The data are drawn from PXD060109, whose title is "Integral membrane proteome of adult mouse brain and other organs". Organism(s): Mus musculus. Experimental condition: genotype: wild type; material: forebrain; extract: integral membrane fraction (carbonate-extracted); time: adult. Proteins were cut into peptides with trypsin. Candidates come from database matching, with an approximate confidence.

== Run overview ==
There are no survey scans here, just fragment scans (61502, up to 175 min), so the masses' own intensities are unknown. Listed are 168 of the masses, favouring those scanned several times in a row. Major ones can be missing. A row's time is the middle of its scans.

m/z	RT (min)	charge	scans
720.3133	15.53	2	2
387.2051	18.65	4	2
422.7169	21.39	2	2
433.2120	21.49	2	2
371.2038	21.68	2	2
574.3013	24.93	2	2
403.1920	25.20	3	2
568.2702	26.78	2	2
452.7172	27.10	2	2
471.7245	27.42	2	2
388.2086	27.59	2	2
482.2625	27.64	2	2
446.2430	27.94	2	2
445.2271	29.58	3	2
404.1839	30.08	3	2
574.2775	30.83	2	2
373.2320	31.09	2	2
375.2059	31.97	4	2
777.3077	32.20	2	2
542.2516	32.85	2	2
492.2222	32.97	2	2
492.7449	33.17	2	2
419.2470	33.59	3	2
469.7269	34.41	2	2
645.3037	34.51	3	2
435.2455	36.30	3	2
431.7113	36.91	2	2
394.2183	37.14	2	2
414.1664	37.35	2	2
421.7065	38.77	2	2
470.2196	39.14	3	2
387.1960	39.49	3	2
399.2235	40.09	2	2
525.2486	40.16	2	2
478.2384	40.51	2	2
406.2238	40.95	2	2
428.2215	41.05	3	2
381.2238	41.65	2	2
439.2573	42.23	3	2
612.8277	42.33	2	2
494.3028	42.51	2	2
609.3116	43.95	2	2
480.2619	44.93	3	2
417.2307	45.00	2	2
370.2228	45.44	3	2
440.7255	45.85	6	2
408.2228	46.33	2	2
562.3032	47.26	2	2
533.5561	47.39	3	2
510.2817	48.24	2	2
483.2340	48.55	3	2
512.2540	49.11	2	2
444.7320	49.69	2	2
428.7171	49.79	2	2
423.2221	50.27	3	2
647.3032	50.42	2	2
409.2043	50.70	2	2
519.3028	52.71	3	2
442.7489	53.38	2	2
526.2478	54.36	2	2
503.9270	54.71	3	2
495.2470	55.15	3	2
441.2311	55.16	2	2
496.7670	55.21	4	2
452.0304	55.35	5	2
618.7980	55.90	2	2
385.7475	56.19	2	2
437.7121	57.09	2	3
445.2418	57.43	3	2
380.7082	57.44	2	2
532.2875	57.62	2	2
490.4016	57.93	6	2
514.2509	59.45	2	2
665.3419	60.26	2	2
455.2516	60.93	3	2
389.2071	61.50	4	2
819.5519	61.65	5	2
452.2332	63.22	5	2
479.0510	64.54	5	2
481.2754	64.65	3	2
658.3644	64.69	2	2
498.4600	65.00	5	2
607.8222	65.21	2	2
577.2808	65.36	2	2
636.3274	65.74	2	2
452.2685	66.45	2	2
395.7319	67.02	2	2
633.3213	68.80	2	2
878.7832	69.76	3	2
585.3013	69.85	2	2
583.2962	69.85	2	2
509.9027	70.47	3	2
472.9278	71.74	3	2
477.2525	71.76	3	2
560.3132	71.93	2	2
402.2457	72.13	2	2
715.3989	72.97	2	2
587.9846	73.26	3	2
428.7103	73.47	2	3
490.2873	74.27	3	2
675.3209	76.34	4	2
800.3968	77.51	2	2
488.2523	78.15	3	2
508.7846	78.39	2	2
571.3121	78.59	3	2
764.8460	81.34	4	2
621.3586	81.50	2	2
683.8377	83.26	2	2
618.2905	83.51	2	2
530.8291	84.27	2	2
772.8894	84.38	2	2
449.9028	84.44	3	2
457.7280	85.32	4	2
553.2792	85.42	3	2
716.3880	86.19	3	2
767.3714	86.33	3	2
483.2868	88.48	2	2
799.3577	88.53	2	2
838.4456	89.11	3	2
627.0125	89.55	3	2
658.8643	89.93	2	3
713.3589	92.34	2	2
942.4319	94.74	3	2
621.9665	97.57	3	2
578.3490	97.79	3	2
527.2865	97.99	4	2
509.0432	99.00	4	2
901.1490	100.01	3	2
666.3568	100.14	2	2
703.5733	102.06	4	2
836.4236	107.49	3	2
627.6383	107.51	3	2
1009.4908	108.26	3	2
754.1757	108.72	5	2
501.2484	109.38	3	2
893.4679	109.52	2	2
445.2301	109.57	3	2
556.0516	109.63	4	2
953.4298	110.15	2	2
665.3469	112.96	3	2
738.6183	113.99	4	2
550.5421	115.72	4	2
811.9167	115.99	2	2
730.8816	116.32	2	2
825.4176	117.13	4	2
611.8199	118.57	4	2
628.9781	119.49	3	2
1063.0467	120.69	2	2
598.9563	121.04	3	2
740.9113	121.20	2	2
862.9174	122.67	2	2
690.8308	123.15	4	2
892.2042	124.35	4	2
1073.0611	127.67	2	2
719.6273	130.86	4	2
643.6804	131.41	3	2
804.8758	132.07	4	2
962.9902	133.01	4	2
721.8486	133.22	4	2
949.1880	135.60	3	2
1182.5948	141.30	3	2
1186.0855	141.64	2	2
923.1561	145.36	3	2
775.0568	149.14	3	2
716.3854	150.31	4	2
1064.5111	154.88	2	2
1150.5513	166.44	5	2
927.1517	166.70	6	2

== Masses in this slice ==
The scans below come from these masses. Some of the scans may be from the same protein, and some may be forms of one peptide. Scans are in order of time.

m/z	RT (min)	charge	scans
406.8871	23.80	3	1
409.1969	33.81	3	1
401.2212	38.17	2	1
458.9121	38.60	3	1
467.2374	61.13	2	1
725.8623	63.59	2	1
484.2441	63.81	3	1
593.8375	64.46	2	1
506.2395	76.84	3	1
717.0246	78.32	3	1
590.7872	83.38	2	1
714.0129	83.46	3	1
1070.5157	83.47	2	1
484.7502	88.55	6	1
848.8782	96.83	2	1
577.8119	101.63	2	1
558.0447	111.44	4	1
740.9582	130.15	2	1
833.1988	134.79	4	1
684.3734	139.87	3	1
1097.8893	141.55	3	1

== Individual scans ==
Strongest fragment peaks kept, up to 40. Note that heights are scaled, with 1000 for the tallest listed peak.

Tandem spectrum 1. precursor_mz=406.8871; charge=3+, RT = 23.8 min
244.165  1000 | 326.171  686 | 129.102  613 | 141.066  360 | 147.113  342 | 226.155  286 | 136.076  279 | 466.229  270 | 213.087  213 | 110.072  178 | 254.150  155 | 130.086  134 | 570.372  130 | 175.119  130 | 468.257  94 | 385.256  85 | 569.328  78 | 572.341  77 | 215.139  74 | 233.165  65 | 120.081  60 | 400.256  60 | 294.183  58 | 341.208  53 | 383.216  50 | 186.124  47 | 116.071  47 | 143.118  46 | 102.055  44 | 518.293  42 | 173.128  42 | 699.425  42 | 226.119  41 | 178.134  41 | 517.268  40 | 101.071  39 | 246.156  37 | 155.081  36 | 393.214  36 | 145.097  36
Call: KSAIYSTPSHK
Chance of being right: 90%
Alternative assignments: nothing close
Annotated peaks:
  129.10 y1-H2O
  147.11 y1
  136.08 imm(Y)
  110.07 imm(H)
  130.09 y1-NH3
  468.26 y4
  400.26 b4
  226.12 y4-NH3 2+

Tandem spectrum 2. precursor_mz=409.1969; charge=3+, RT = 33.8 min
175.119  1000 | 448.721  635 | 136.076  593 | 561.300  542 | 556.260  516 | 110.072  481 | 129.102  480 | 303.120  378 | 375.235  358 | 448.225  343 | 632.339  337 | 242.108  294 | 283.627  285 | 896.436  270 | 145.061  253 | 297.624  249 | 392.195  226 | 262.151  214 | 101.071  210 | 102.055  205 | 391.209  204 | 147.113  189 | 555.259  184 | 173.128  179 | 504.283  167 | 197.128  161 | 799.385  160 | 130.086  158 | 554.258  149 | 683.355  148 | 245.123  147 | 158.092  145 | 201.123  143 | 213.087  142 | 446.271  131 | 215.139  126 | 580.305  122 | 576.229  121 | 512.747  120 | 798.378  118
Call: [+27.9949]-HHYQAGESLR
Chance of being right: 80%
Alternative assignments: nothing close
Annotated peaks:
  175.12 y1
  136.08 imm(Y)
  561.30 y5
  110.07 imm(H)
  303.12 b2
  375.24 y3
  632.34 y6
  297.62 b4 2+
  101.07 imm(Q)
  102.06 imm(E)
  173.13 internal-SL-CO
  504.28 y4
  158.09 y1-NH3
  201.12 internal-SL
  576.23 b4-H2O

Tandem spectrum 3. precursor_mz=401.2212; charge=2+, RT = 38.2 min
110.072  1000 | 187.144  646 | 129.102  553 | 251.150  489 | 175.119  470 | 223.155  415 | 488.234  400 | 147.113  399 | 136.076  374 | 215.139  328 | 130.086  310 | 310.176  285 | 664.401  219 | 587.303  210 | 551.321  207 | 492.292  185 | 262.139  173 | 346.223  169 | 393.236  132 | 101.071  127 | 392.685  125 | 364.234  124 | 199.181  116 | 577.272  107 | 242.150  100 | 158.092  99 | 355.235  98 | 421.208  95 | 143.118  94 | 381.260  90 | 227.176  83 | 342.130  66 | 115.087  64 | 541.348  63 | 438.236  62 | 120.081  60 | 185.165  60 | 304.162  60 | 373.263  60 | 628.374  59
Call: TLVPEDK
Chance of being right: 65%
Alternative assignments: nothing close
Annotated peaks:
  187.14 a2
  129.10 y1-H2O
  488.23 y4
  147.11 y1
  215.14 b2
  130.09 y1-NH3
  587.30 y5
  262.14 y2
  342.13 internal-PED

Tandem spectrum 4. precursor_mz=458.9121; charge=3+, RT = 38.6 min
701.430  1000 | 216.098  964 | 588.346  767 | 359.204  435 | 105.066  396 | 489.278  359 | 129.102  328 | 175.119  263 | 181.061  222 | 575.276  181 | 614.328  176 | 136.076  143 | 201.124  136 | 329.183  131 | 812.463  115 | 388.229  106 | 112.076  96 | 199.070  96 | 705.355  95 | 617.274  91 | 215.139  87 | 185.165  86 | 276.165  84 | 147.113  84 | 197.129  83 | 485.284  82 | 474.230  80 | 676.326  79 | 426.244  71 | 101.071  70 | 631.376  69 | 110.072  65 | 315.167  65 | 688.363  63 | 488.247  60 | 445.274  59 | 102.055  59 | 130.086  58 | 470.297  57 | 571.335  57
Call: KLEVTQTTDPSR
Chance of being right: 99%
Alternative assignments: nothing close
Annotated peaks:
  359.20 y3
  175.12 y1
  575.28 y5
  474.23 y4
  676.33 y6
  101.07 imm(Q)
  102.06 imm(E)
  470.30 b4

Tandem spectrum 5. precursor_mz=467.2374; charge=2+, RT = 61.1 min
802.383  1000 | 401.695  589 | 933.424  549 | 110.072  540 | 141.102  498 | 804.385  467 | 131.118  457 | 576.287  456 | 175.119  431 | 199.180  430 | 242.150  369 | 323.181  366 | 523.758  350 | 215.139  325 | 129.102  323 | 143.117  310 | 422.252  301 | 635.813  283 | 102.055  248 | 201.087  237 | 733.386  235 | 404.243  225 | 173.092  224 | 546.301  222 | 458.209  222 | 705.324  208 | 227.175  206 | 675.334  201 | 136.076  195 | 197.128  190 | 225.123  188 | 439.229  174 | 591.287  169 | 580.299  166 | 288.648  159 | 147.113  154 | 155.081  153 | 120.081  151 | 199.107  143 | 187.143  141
Call: AEALESWK
Chance of being right: 85%
Alternative assignments: nothing close
Annotated peaks:
  129.10 y1-H2O
  102.06 imm(E)
  201.09 b2
  733.39 y6
  173.09 a2
  147.11 y1

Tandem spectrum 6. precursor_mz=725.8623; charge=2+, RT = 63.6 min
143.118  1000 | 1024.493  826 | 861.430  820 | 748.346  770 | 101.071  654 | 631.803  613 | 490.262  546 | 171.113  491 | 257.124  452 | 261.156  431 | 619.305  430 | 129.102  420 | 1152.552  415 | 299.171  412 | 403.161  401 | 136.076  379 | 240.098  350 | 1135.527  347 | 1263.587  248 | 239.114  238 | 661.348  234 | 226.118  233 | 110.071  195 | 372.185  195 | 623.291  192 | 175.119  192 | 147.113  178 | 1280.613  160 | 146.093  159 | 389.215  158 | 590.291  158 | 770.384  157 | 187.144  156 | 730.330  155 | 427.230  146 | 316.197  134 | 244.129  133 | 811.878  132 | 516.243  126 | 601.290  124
Call: AVQQYLEETQNK
Chance of being right: 99%
Alternative assignments: nothing close
Annotated peaks:
  143.12 a2
  1024.49 y8
  861.43 y7
  748.35 y6
  101.07 imm(Q)
  631.80 y10-H2O 2+
  490.26 y4
  171.11 b2
  257.12 internal-QQ
  261.16 y2
  619.31 y5
  129.10 y1-H2O
  1152.55 y9
  299.17 b3
  136.08 imm(Y)
  1135.53 y9-NH3
  1263.59 y10-NH3
  372.19 y3-NH3
  147.11 y1
  1280.61 y10
  389.22 y3
  590.29 b5
  730.33 y6-H2O
  427.23 b4
  244.13 y2-NH3
  601.29 y5-H2O

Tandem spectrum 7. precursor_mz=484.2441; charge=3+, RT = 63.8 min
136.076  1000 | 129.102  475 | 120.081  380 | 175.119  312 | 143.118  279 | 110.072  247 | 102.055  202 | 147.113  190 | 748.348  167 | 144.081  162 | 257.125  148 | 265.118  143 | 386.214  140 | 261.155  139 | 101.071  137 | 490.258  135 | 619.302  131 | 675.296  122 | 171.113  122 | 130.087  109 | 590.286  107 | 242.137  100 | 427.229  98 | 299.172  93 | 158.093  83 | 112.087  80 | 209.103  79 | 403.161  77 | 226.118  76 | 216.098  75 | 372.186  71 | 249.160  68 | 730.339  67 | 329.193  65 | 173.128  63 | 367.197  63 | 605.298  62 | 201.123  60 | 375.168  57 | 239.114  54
The same neutral mass as scan 6, at another charge and at about the same time. The peaks in common include that scan's b3, b4, b5, y1, y2, y4, y5 and y6.
Call: AVQQYLEETQNK
Chance of being right: 99%
Alternative assignments: nothing close
Annotated peaks:
  136.08 imm(Y)
  129.10 y1-H2O
  143.12 a2
  102.06 imm(E)
  147.11 y1
  748.35 y6
  257.13 internal-QQ
  261.16 y2
  101.07 imm(Q)
  490.26 y4
  619.30 y5
  171.11 b2
  130.09 y1-NH3
  590.29 b5
  427.23 b4
  299.17 b3
  372.19 y3-NH3
  730.34 y6-H2O

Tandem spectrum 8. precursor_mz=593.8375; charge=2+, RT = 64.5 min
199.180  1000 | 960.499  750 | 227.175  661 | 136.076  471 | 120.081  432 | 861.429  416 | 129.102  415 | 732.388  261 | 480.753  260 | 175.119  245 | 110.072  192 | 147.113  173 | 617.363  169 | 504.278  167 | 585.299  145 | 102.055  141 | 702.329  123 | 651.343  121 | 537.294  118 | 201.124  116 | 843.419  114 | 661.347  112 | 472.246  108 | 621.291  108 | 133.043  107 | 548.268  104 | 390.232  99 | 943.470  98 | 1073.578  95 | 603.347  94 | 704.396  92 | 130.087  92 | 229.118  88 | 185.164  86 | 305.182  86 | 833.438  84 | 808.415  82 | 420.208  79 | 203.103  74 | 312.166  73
Call: LLVEDLNKDK
Chance of being right: 99%
Alternative assignments: nothing close
Annotated peaks:
  199.18 a2
  960.50 y8
  227.18 b2
  861.43 y7
  129.10 y1-H2O
  732.39 y6
  480.75 y8 2+
  147.11 y1
  617.36 y5
  504.28 y4
  102.06 imm(E)
  537.29 y9 2+
  201.12 internal-VE-CO
  843.42 y7-H2O
  390.23 y3
  943.47 y8-NH3
  1073.58 y9
  130.09 y1-NH3
  229.12 internal-VE

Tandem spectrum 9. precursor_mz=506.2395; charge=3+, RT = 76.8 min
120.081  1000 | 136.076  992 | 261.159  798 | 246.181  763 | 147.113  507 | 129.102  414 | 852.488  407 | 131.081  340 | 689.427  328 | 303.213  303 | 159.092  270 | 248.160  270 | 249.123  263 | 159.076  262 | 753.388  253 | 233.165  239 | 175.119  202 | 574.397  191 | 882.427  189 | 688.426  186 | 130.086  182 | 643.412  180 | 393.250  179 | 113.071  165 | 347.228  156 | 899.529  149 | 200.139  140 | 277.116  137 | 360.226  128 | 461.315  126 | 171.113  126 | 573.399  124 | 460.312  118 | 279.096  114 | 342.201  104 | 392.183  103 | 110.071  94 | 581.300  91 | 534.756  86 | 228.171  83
Call: FEATWETAYDKR
Chance of being right: 99%
Alternative assignments: nothing close
Annotated peaks:
  120.08 imm(F)
  136.08 imm(Y)
  303.21 y2
  159.09 imm(W)
  249.12 a2
  753.39 y6
  175.12 y1
  882.43 y7
  277.12 b2
  581.30 y4
  534.76 y8 2+

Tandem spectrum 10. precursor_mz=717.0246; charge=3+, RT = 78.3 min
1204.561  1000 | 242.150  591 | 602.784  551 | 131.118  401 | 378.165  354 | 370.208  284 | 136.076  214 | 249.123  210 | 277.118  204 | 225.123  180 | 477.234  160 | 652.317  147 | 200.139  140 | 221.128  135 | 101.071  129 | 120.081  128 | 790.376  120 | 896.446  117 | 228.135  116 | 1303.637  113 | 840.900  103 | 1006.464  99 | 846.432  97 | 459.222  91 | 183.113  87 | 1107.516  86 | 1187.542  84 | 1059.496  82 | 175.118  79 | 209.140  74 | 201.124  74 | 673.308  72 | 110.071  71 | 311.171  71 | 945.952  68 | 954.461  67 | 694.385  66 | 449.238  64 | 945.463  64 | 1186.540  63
Call: LQQVTFEVPTC[+57.0215]EGKEQQK
Chance of being right: 99%
Alternative assignments: nothing close
Annotated peaks:
  1204.56 y10
  242.15 b2
  602.78 y10 2+
  378.17 internal-TFE
  370.21 b3
  249.12 internal-TF
  277.12 internal-FE
  225.12 b2-NH3
  477.23 internal-VTFE
  652.32 y11 2+
  200.14 internal-QV-CO
  221.13 internal-TF-CO
  101.07 imm(Q)
  120.08 imm(F)
  790.38 y13 2+
  228.14 internal-QV
  1303.64 b11
  840.90 y14 2+
  1006.46 y8
  846.43 b7
  183.11 internal-VT-H2O
  1107.52 y9
  1187.54 y10-NH3
  201.12 internal-VT
  945.95 y16-NH3 2+
  954.46 y16 2+
  945.46 y16-H2O 2+
  1186.54 y10-H2O

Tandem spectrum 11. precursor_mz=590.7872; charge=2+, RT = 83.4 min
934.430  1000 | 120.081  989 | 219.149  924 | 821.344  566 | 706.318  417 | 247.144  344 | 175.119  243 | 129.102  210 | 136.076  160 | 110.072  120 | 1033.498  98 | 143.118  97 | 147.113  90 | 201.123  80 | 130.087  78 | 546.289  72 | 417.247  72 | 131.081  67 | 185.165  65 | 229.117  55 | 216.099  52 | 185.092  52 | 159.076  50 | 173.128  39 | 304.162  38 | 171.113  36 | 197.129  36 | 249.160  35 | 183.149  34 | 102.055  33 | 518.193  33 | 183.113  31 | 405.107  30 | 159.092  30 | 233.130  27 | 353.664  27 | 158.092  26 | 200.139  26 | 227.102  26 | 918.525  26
Call: FVIDC[+57.0215]EIER
Chance of being right: 99%
Alternative assignments: nothing close
Annotated peaks:
  934.43 y7
  120.08 imm(F)
  219.15 a2
  821.34 y6
  706.32 y5
  247.14 b2
  175.12 y1
  1033.50 y8
  201.12 internal-ID-CO
  546.29 y4
  417.25 y3
  229.12 internal-ID
  304.16 y2
  102.06 imm(E)
  518.19 internal-IDC[+57.0215]E
  405.11 internal-DC[+57.0215]E
  353.66 y5 2+
  158.09 y1-NH3

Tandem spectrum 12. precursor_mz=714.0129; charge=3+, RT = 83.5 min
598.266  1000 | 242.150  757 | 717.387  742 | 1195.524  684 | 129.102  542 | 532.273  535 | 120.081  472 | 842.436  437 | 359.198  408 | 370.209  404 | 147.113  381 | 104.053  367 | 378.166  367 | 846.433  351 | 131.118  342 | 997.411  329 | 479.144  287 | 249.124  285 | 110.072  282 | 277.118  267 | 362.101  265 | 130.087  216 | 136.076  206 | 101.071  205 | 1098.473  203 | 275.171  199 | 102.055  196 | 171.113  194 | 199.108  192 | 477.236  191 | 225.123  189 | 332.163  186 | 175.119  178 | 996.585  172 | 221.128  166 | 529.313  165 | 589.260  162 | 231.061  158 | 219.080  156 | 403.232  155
Against scan 10, the neutral mass is about 9.04 Da lighter. Shared peaks include scan 10's b2, b3 and b7. Shifted by that mass, divided by the ion's charge: that scan's y9 to 1098.47, y10 to 1195.52, y10 2+ to 598.27.
Call: LQQVTFEVPTC[+47.9847]EGKEQQK
Chance of being right: 90%
Alternative assignments: nothing close
Annotated peaks:
  598.27 y10 2+
  242.15 b2
  717.39 b6
  1195.52 y10
  129.10 y1-H2O
  532.27 y4
  120.08 imm(F)
  359.20 y6 2+
  370.21 b3
  147.11 y1
  378.17 internal-TFE
  846.43 b7
  479.14 internal-PTC[+47.9847]E
  249.12 internal-TF
  277.12 internal-FE
  130.09 y1-NH3
  101.07 imm(Q)
  1098.47 y9
  275.17 y2
  102.06 imm(E)
  171.11 internal-PT-CO
  199.11 internal-PT
  477.24 internal-VTFE
  225.12 b2-NH3
  221.13 internal-TF-CO
  589.26 y10-H2O 2+
  403.23 y3

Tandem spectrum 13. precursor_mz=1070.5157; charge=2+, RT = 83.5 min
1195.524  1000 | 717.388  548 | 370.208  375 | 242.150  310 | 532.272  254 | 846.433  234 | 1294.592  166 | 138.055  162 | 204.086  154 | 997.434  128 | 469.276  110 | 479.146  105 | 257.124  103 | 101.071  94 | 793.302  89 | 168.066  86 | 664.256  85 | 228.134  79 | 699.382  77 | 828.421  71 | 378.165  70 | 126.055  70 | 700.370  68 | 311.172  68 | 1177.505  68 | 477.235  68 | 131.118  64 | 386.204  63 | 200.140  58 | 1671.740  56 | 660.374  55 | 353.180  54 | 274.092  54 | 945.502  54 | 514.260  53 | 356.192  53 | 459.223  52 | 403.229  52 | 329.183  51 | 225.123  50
Same neutral mass as scan 12, at another charge and at about the same time. The peaks in common include scan 12's b2, b3, b6, b7, y3, y4 and y10.
Call: LQQVTFEVPTC[+47.9847]EGKEQQK
Chance of being right: 80%
Alternative assignments: nothing close
Annotated peaks:
  1195.52 y10
  717.39 b6
  370.21 b3
  242.15 b2
  532.27 y4
  846.43 b7
  1294.59 b11
  997.43 y8
  469.28 b4
  479.15 internal-PTC[+47.9847]E
  257.12 internal-QQ
  101.07 imm(Q)
  664.26 internal-PTC[+47.9847]EGK
  228.13 internal-QV
  699.38 b6-H2O
  828.42 b7-H2O
  378.17 internal-TFE
  700.37 b6-NH3
  311.17 internal-QVT-H2O
  1177.51 y10-H2O
  477.24 internal-VTFE
  386.20 y3-NH3
  200.14 internal-QV-CO
  1671.74 y14
  353.18 b3-NH3
  945.50 b8
  514.26 y4-H2O
  356.19 internal-QQV
  403.23 y3
  329.18 internal-QVT
  225.12 b2-NH3

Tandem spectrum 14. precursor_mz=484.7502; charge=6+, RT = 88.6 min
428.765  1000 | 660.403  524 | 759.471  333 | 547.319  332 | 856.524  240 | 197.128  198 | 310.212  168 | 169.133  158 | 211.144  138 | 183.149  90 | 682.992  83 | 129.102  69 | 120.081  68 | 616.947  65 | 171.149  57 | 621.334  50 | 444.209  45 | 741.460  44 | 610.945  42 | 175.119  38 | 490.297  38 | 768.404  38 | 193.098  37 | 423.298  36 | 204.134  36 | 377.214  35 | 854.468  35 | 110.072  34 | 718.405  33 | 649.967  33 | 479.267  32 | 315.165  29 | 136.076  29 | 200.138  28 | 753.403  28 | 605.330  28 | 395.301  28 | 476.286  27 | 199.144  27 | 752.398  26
Call: VVEINHEDLGHDHVSHLDILAVQEGK
Chance of being right: 60%
Alternative assignments: nothing close
Annotated peaks:
  682.99 b18 3+
  129.10 y1-H2O
  171.15 a2
  444.21 y4-NH3
  204.13 y2
  110.07 imm(H)
  315.17 y3-H2O
  199.14 b2
Probably co-isolated: IPVLGLTTR [z=2] - y1 175.12, b2 211.14, b3 310.21, y3 377.21, b4 423.30, y4 490.30, y5 547.32, y6 660.40, y7 759.47, y8 856.52

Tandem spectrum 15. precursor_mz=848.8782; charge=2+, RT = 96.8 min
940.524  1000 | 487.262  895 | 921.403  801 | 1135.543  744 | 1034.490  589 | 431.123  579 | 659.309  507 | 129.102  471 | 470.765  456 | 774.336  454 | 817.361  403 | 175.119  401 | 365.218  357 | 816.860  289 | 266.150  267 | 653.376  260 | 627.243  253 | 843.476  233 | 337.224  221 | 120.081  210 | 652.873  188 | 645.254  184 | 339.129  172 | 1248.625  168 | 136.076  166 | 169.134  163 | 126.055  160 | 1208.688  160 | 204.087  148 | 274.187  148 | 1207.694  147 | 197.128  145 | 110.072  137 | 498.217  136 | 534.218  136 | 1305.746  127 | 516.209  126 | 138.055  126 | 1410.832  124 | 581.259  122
Call: EGDM[+15.9949]LTLFDGDGPSAR
Chance of being right: 99%
Alternative assignments: nothing close
Annotated peaks:
  487.26 y5
  921.40 y9
  1135.54 y11
  1034.49 y10
  431.12 b4-H2O
  659.31 y7
  774.34 y8
  175.12 y1
  120.08 imm(F)
  645.25 b6-H2O
  1248.63 y12
  498.22 b5-CH4SO

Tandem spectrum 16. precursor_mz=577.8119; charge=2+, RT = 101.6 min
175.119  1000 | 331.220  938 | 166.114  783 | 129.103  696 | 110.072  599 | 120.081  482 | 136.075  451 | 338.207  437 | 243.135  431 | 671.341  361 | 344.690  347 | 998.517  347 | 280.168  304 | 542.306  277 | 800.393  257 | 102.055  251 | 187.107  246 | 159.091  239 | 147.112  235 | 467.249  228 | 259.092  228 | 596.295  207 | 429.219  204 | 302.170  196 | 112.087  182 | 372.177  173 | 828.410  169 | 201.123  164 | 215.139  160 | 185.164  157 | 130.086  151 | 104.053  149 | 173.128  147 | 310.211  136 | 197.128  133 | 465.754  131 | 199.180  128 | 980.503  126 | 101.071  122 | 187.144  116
Call: [-17.0265]-QLLEELDRR
Chance of being right: 99%
Alternative assignments: nothing close
Annotated peaks:
  175.12 y1
  331.22 y2
  338.21 b3
  243.14 internal-LE
  671.34 y5-NH3
  344.69 y5 2+
  280.17 y4 2+
  542.31 y4-NH3
  800.39 y6-NH3
  102.06 imm(E)
  467.25 b4
  259.09 internal-EE
  596.30 b5
  429.22 y3-NH3
  112.09 imm(R-NH3)
  372.18 internal-LEE
  215.14 internal-LE-CO
  310.21 a3
  197.13 a2
  465.75 y7 2+
  980.50 b8
  101.07 imm(Q)

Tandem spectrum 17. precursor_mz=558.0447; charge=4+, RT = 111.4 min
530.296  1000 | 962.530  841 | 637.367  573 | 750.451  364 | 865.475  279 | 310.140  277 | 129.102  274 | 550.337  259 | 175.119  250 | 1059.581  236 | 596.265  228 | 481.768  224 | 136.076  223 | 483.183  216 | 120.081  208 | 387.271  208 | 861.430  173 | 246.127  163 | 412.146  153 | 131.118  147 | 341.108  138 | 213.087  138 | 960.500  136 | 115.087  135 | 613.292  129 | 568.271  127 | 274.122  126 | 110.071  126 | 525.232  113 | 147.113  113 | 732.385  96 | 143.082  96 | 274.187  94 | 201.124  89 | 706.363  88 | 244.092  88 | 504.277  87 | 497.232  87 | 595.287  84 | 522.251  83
Against scan 8, the neutral mass is about 1042.49 Da heavier. Shared peaks include scan 8's y1, y4, y6, y7 and y8.
Call: LC[+57.0215]IEHFDKLLVEDLNKDK
Chance of being right: 90%
Alternative assignments: nothing close
Annotated peaks:
  129.10 y1-H2O
  120.08 imm(F)
  861.43 y7
  246.13 a2
  960.50 y8
  274.12 b2
  110.07 imm(H)
  147.11 y1
  732.39 y6
  504.28 y4
  522.25 b8 2+

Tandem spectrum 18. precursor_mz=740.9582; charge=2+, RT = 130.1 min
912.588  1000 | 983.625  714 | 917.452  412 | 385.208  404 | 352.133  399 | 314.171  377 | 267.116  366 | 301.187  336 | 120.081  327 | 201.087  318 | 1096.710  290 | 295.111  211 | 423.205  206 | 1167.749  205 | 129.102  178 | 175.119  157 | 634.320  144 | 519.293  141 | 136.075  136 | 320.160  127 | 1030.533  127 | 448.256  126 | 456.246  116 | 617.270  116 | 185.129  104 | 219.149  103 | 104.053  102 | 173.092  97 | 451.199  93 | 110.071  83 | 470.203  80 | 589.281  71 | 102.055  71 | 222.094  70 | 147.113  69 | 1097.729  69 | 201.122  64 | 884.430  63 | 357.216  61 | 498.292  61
Call: AEIAIAPLTITLVR
Chance of being right: 90%
Alternative assignments: nothing close
Annotated peaks:
  912.59 y8
  983.63 y9
  385.21 b4
  314.17 b3
  201.09 b2
  1096.71 y10
  1167.75 y11
  175.12 y1
  185.13 internal-IA
  173.09 a2
  102.06 imm(E)
  357.22 a4
  498.29 b5

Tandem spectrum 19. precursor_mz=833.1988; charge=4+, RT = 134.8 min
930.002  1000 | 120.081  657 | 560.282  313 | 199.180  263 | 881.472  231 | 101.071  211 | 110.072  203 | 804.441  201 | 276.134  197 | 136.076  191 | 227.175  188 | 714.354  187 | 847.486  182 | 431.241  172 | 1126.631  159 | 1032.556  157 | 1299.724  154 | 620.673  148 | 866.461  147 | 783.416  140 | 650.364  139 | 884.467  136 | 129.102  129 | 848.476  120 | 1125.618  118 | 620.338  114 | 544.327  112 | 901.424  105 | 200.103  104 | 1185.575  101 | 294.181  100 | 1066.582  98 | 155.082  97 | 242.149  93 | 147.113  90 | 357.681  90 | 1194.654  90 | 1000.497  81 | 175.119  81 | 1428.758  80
Call: LLSSGPDLTLQFQAPPGPPNPGLGQGFVLHFK
Chance of being right: 90%
Alternative assignments: nothing close
Annotated peaks:
  930.00 y18 2+
  120.08 imm(F)
  560.28 internal-PPGPPN
  199.18 a2
  881.47 y17 2+
  101.07 imm(Q)
  110.07 imm(H)
  804.44 y15 2+
  276.13 internal-QF
  227.18 b2
  847.49 y7
  431.24 y3
  1032.56 y9
  1299.72 y12
  620.67 y18 3+ iso1
  866.46 b9-H2O
  783.42 b8
  650.36 y12 2+
  884.47 b9
  129.10 y1-H2O
  1125.62 b11
  620.34 y18 3+
  544.33 y4
  200.10 internal-QA
  294.18 y2
  155.08 internal-GP
  242.15 internal-LQ
  147.11 y1

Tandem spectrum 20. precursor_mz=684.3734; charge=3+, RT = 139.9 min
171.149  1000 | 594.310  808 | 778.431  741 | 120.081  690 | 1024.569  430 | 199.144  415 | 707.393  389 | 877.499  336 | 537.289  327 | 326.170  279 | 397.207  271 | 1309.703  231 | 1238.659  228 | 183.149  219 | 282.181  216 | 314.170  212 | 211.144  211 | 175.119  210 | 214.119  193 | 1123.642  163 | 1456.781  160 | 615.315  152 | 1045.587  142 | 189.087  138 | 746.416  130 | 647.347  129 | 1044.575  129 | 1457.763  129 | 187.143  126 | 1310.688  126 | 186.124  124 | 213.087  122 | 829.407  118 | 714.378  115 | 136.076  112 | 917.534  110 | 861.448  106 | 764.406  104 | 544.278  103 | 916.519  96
Call: VVDPLAFADVFVALGPQHR
Chance of being right: 99%
Alternative assignments: nothing close
Annotated peaks:
  171.15 a2
  594.31 y5
  778.43 y7
  120.08 imm(F)
  1024.57 y9
  199.14 b2
  707.39 y6
  877.50 y8
  537.29 y4
  326.17 internal-DPL
  397.21 internal-DPLA
  1309.70 y12
  1238.66 y11
  183.15 internal-PL-CO
  282.18 internal-PLA
  314.17 b3
  211.14 internal-PL
  175.12 y1
  1123.64 y10
  1456.78 y13
  615.32 internal-PLAFAD
  213.09 internal-DP
  764.41 y14 2+

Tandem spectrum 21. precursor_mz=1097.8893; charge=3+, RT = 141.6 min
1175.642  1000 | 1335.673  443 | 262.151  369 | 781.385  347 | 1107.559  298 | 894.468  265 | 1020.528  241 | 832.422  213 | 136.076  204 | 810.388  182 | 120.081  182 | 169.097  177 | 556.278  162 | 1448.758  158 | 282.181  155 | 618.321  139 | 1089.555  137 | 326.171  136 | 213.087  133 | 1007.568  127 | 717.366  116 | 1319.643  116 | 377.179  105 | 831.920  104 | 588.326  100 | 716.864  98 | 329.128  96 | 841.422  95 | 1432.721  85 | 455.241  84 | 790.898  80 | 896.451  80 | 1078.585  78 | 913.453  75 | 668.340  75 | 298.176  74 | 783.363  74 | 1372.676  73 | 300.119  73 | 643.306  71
Call: HFGLGPNSPISPDLFTYLC[+57.0215]PALLYQIDSR
Chance of being right: 99%
Alternative assignments: nothing close
Annotated peaks:
  1175.64 y10
  1335.67 y11
  262.15 y2
  781.39 y6
  1107.56 b11
  894.47 y7
  1020.53 b10
  136.08 imm(Y)
  810.39 b8
  120.08 imm(F)
  169.10 internal-PA
  1448.76 y12
  282.18 internal-PAL
  618.32 y5
  1089.56 b11-H2O
  326.17 internal-PDL
  213.09 internal-PD
  717.37 b14 2+ iso1
  1319.64 b13
  377.18 y3
  831.92 b16-H2O 2+
  588.33 y10 2+
  716.86 b14 2+
  329.13 internal-C[+57.0215]PA
  1432.72 b14
  455.24 b4
  1078.59 y9
  913.45 b17-H2O 2+
  668.34 y11 2+
  298.18 internal-SPI
  300.12 internal-SPD

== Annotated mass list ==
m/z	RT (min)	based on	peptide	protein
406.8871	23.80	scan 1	KSAIYSTPSHK	Slc39a10
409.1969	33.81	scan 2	[+27.9949]-HHYQAGESLR (uncertain)	Sez6l2, if the peptide is right
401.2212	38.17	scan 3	TLVPEDK (uncertain)	Slc39a10, if the peptide is right
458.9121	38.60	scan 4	KLEVTQTTDPSR	a variant or close relative of Sez6l2
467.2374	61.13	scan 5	AEALESWK	Adgrl2
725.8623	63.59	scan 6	AVQQYLEETQNK	Akap7
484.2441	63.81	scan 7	AVQQYLEETQNK	Akap7
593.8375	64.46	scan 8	LLVEDLNKDK	Slc39a10
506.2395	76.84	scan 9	FEATWETAYDKR	Adgrl2
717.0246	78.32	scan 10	LQQVTFEVPTC[+57.0215]EGKEQQK	Synpr (or a close relative)
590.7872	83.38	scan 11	FVIDC[+57.0215]EIER	Gria4
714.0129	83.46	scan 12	LQQVTFEVPTC[+47.9847]EGKEQQK	Synpr (or a close relative)
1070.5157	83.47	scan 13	LQQVTFEVPTC[+47.9847]EGKEQQK (uncertain)	Synpr (or a close relative), if the peptide is right
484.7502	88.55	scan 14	VVEINHEDLGHDHVSHLDILAVQEGK (uncertain)	Slc39a10, if the peptide is right
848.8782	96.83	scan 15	EGDM[+15.9949]LTLFDGDGPSAR	Sez6l2
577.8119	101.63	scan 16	[-17.0265]-QLLEELDRR	Gria4
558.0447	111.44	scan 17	LC[+57.0215]IEHFDKLLVEDLNKDK	Slc39a10
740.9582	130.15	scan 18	AEIAIAPLTITLVR	Gria4
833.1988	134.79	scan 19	LLSSGPDLTLQFQAPPGPPNPGLGQGFVLHFK	Sez6l2
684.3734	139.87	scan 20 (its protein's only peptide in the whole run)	VVDPLAFADVFVALGPQHR	Hapln4 (rests on one peptide)
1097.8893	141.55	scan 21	HFGLGPNSPISPDLFTYLC[+57.0215]PALLYQIDSR	Slc39a10

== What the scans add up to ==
- Scans 1, 8, 17 and 21: 4 peptides of Zinc transporter ZIP10 (Slc39a10, Q6P5F6). These scans cover residues 318-328 and 348-394 of its 833 residues. Scans 3 and 14 may belong here too.
- Scans 4, 15 and 19: 3 peptides of Seizure 6-like protein 2 (Sez6l2, Q4V9Z5) or of its close relatives. Scan 2 may belong here too.
- Scans 5 and 9: 2 peptides of Adhesion G protein-coupled receptor L2 (Adgrl2, Q8JZZ7). These scans cover residues 302-313 and 623-630 of its 1487 residues.
- Scans 11, 16 and 18: 3 peptides of Glutamate receptor 4 (Gria4, Q9Z2W8). These scans cover residues 196-204, 209-217 and 494-507 of its 902 residues.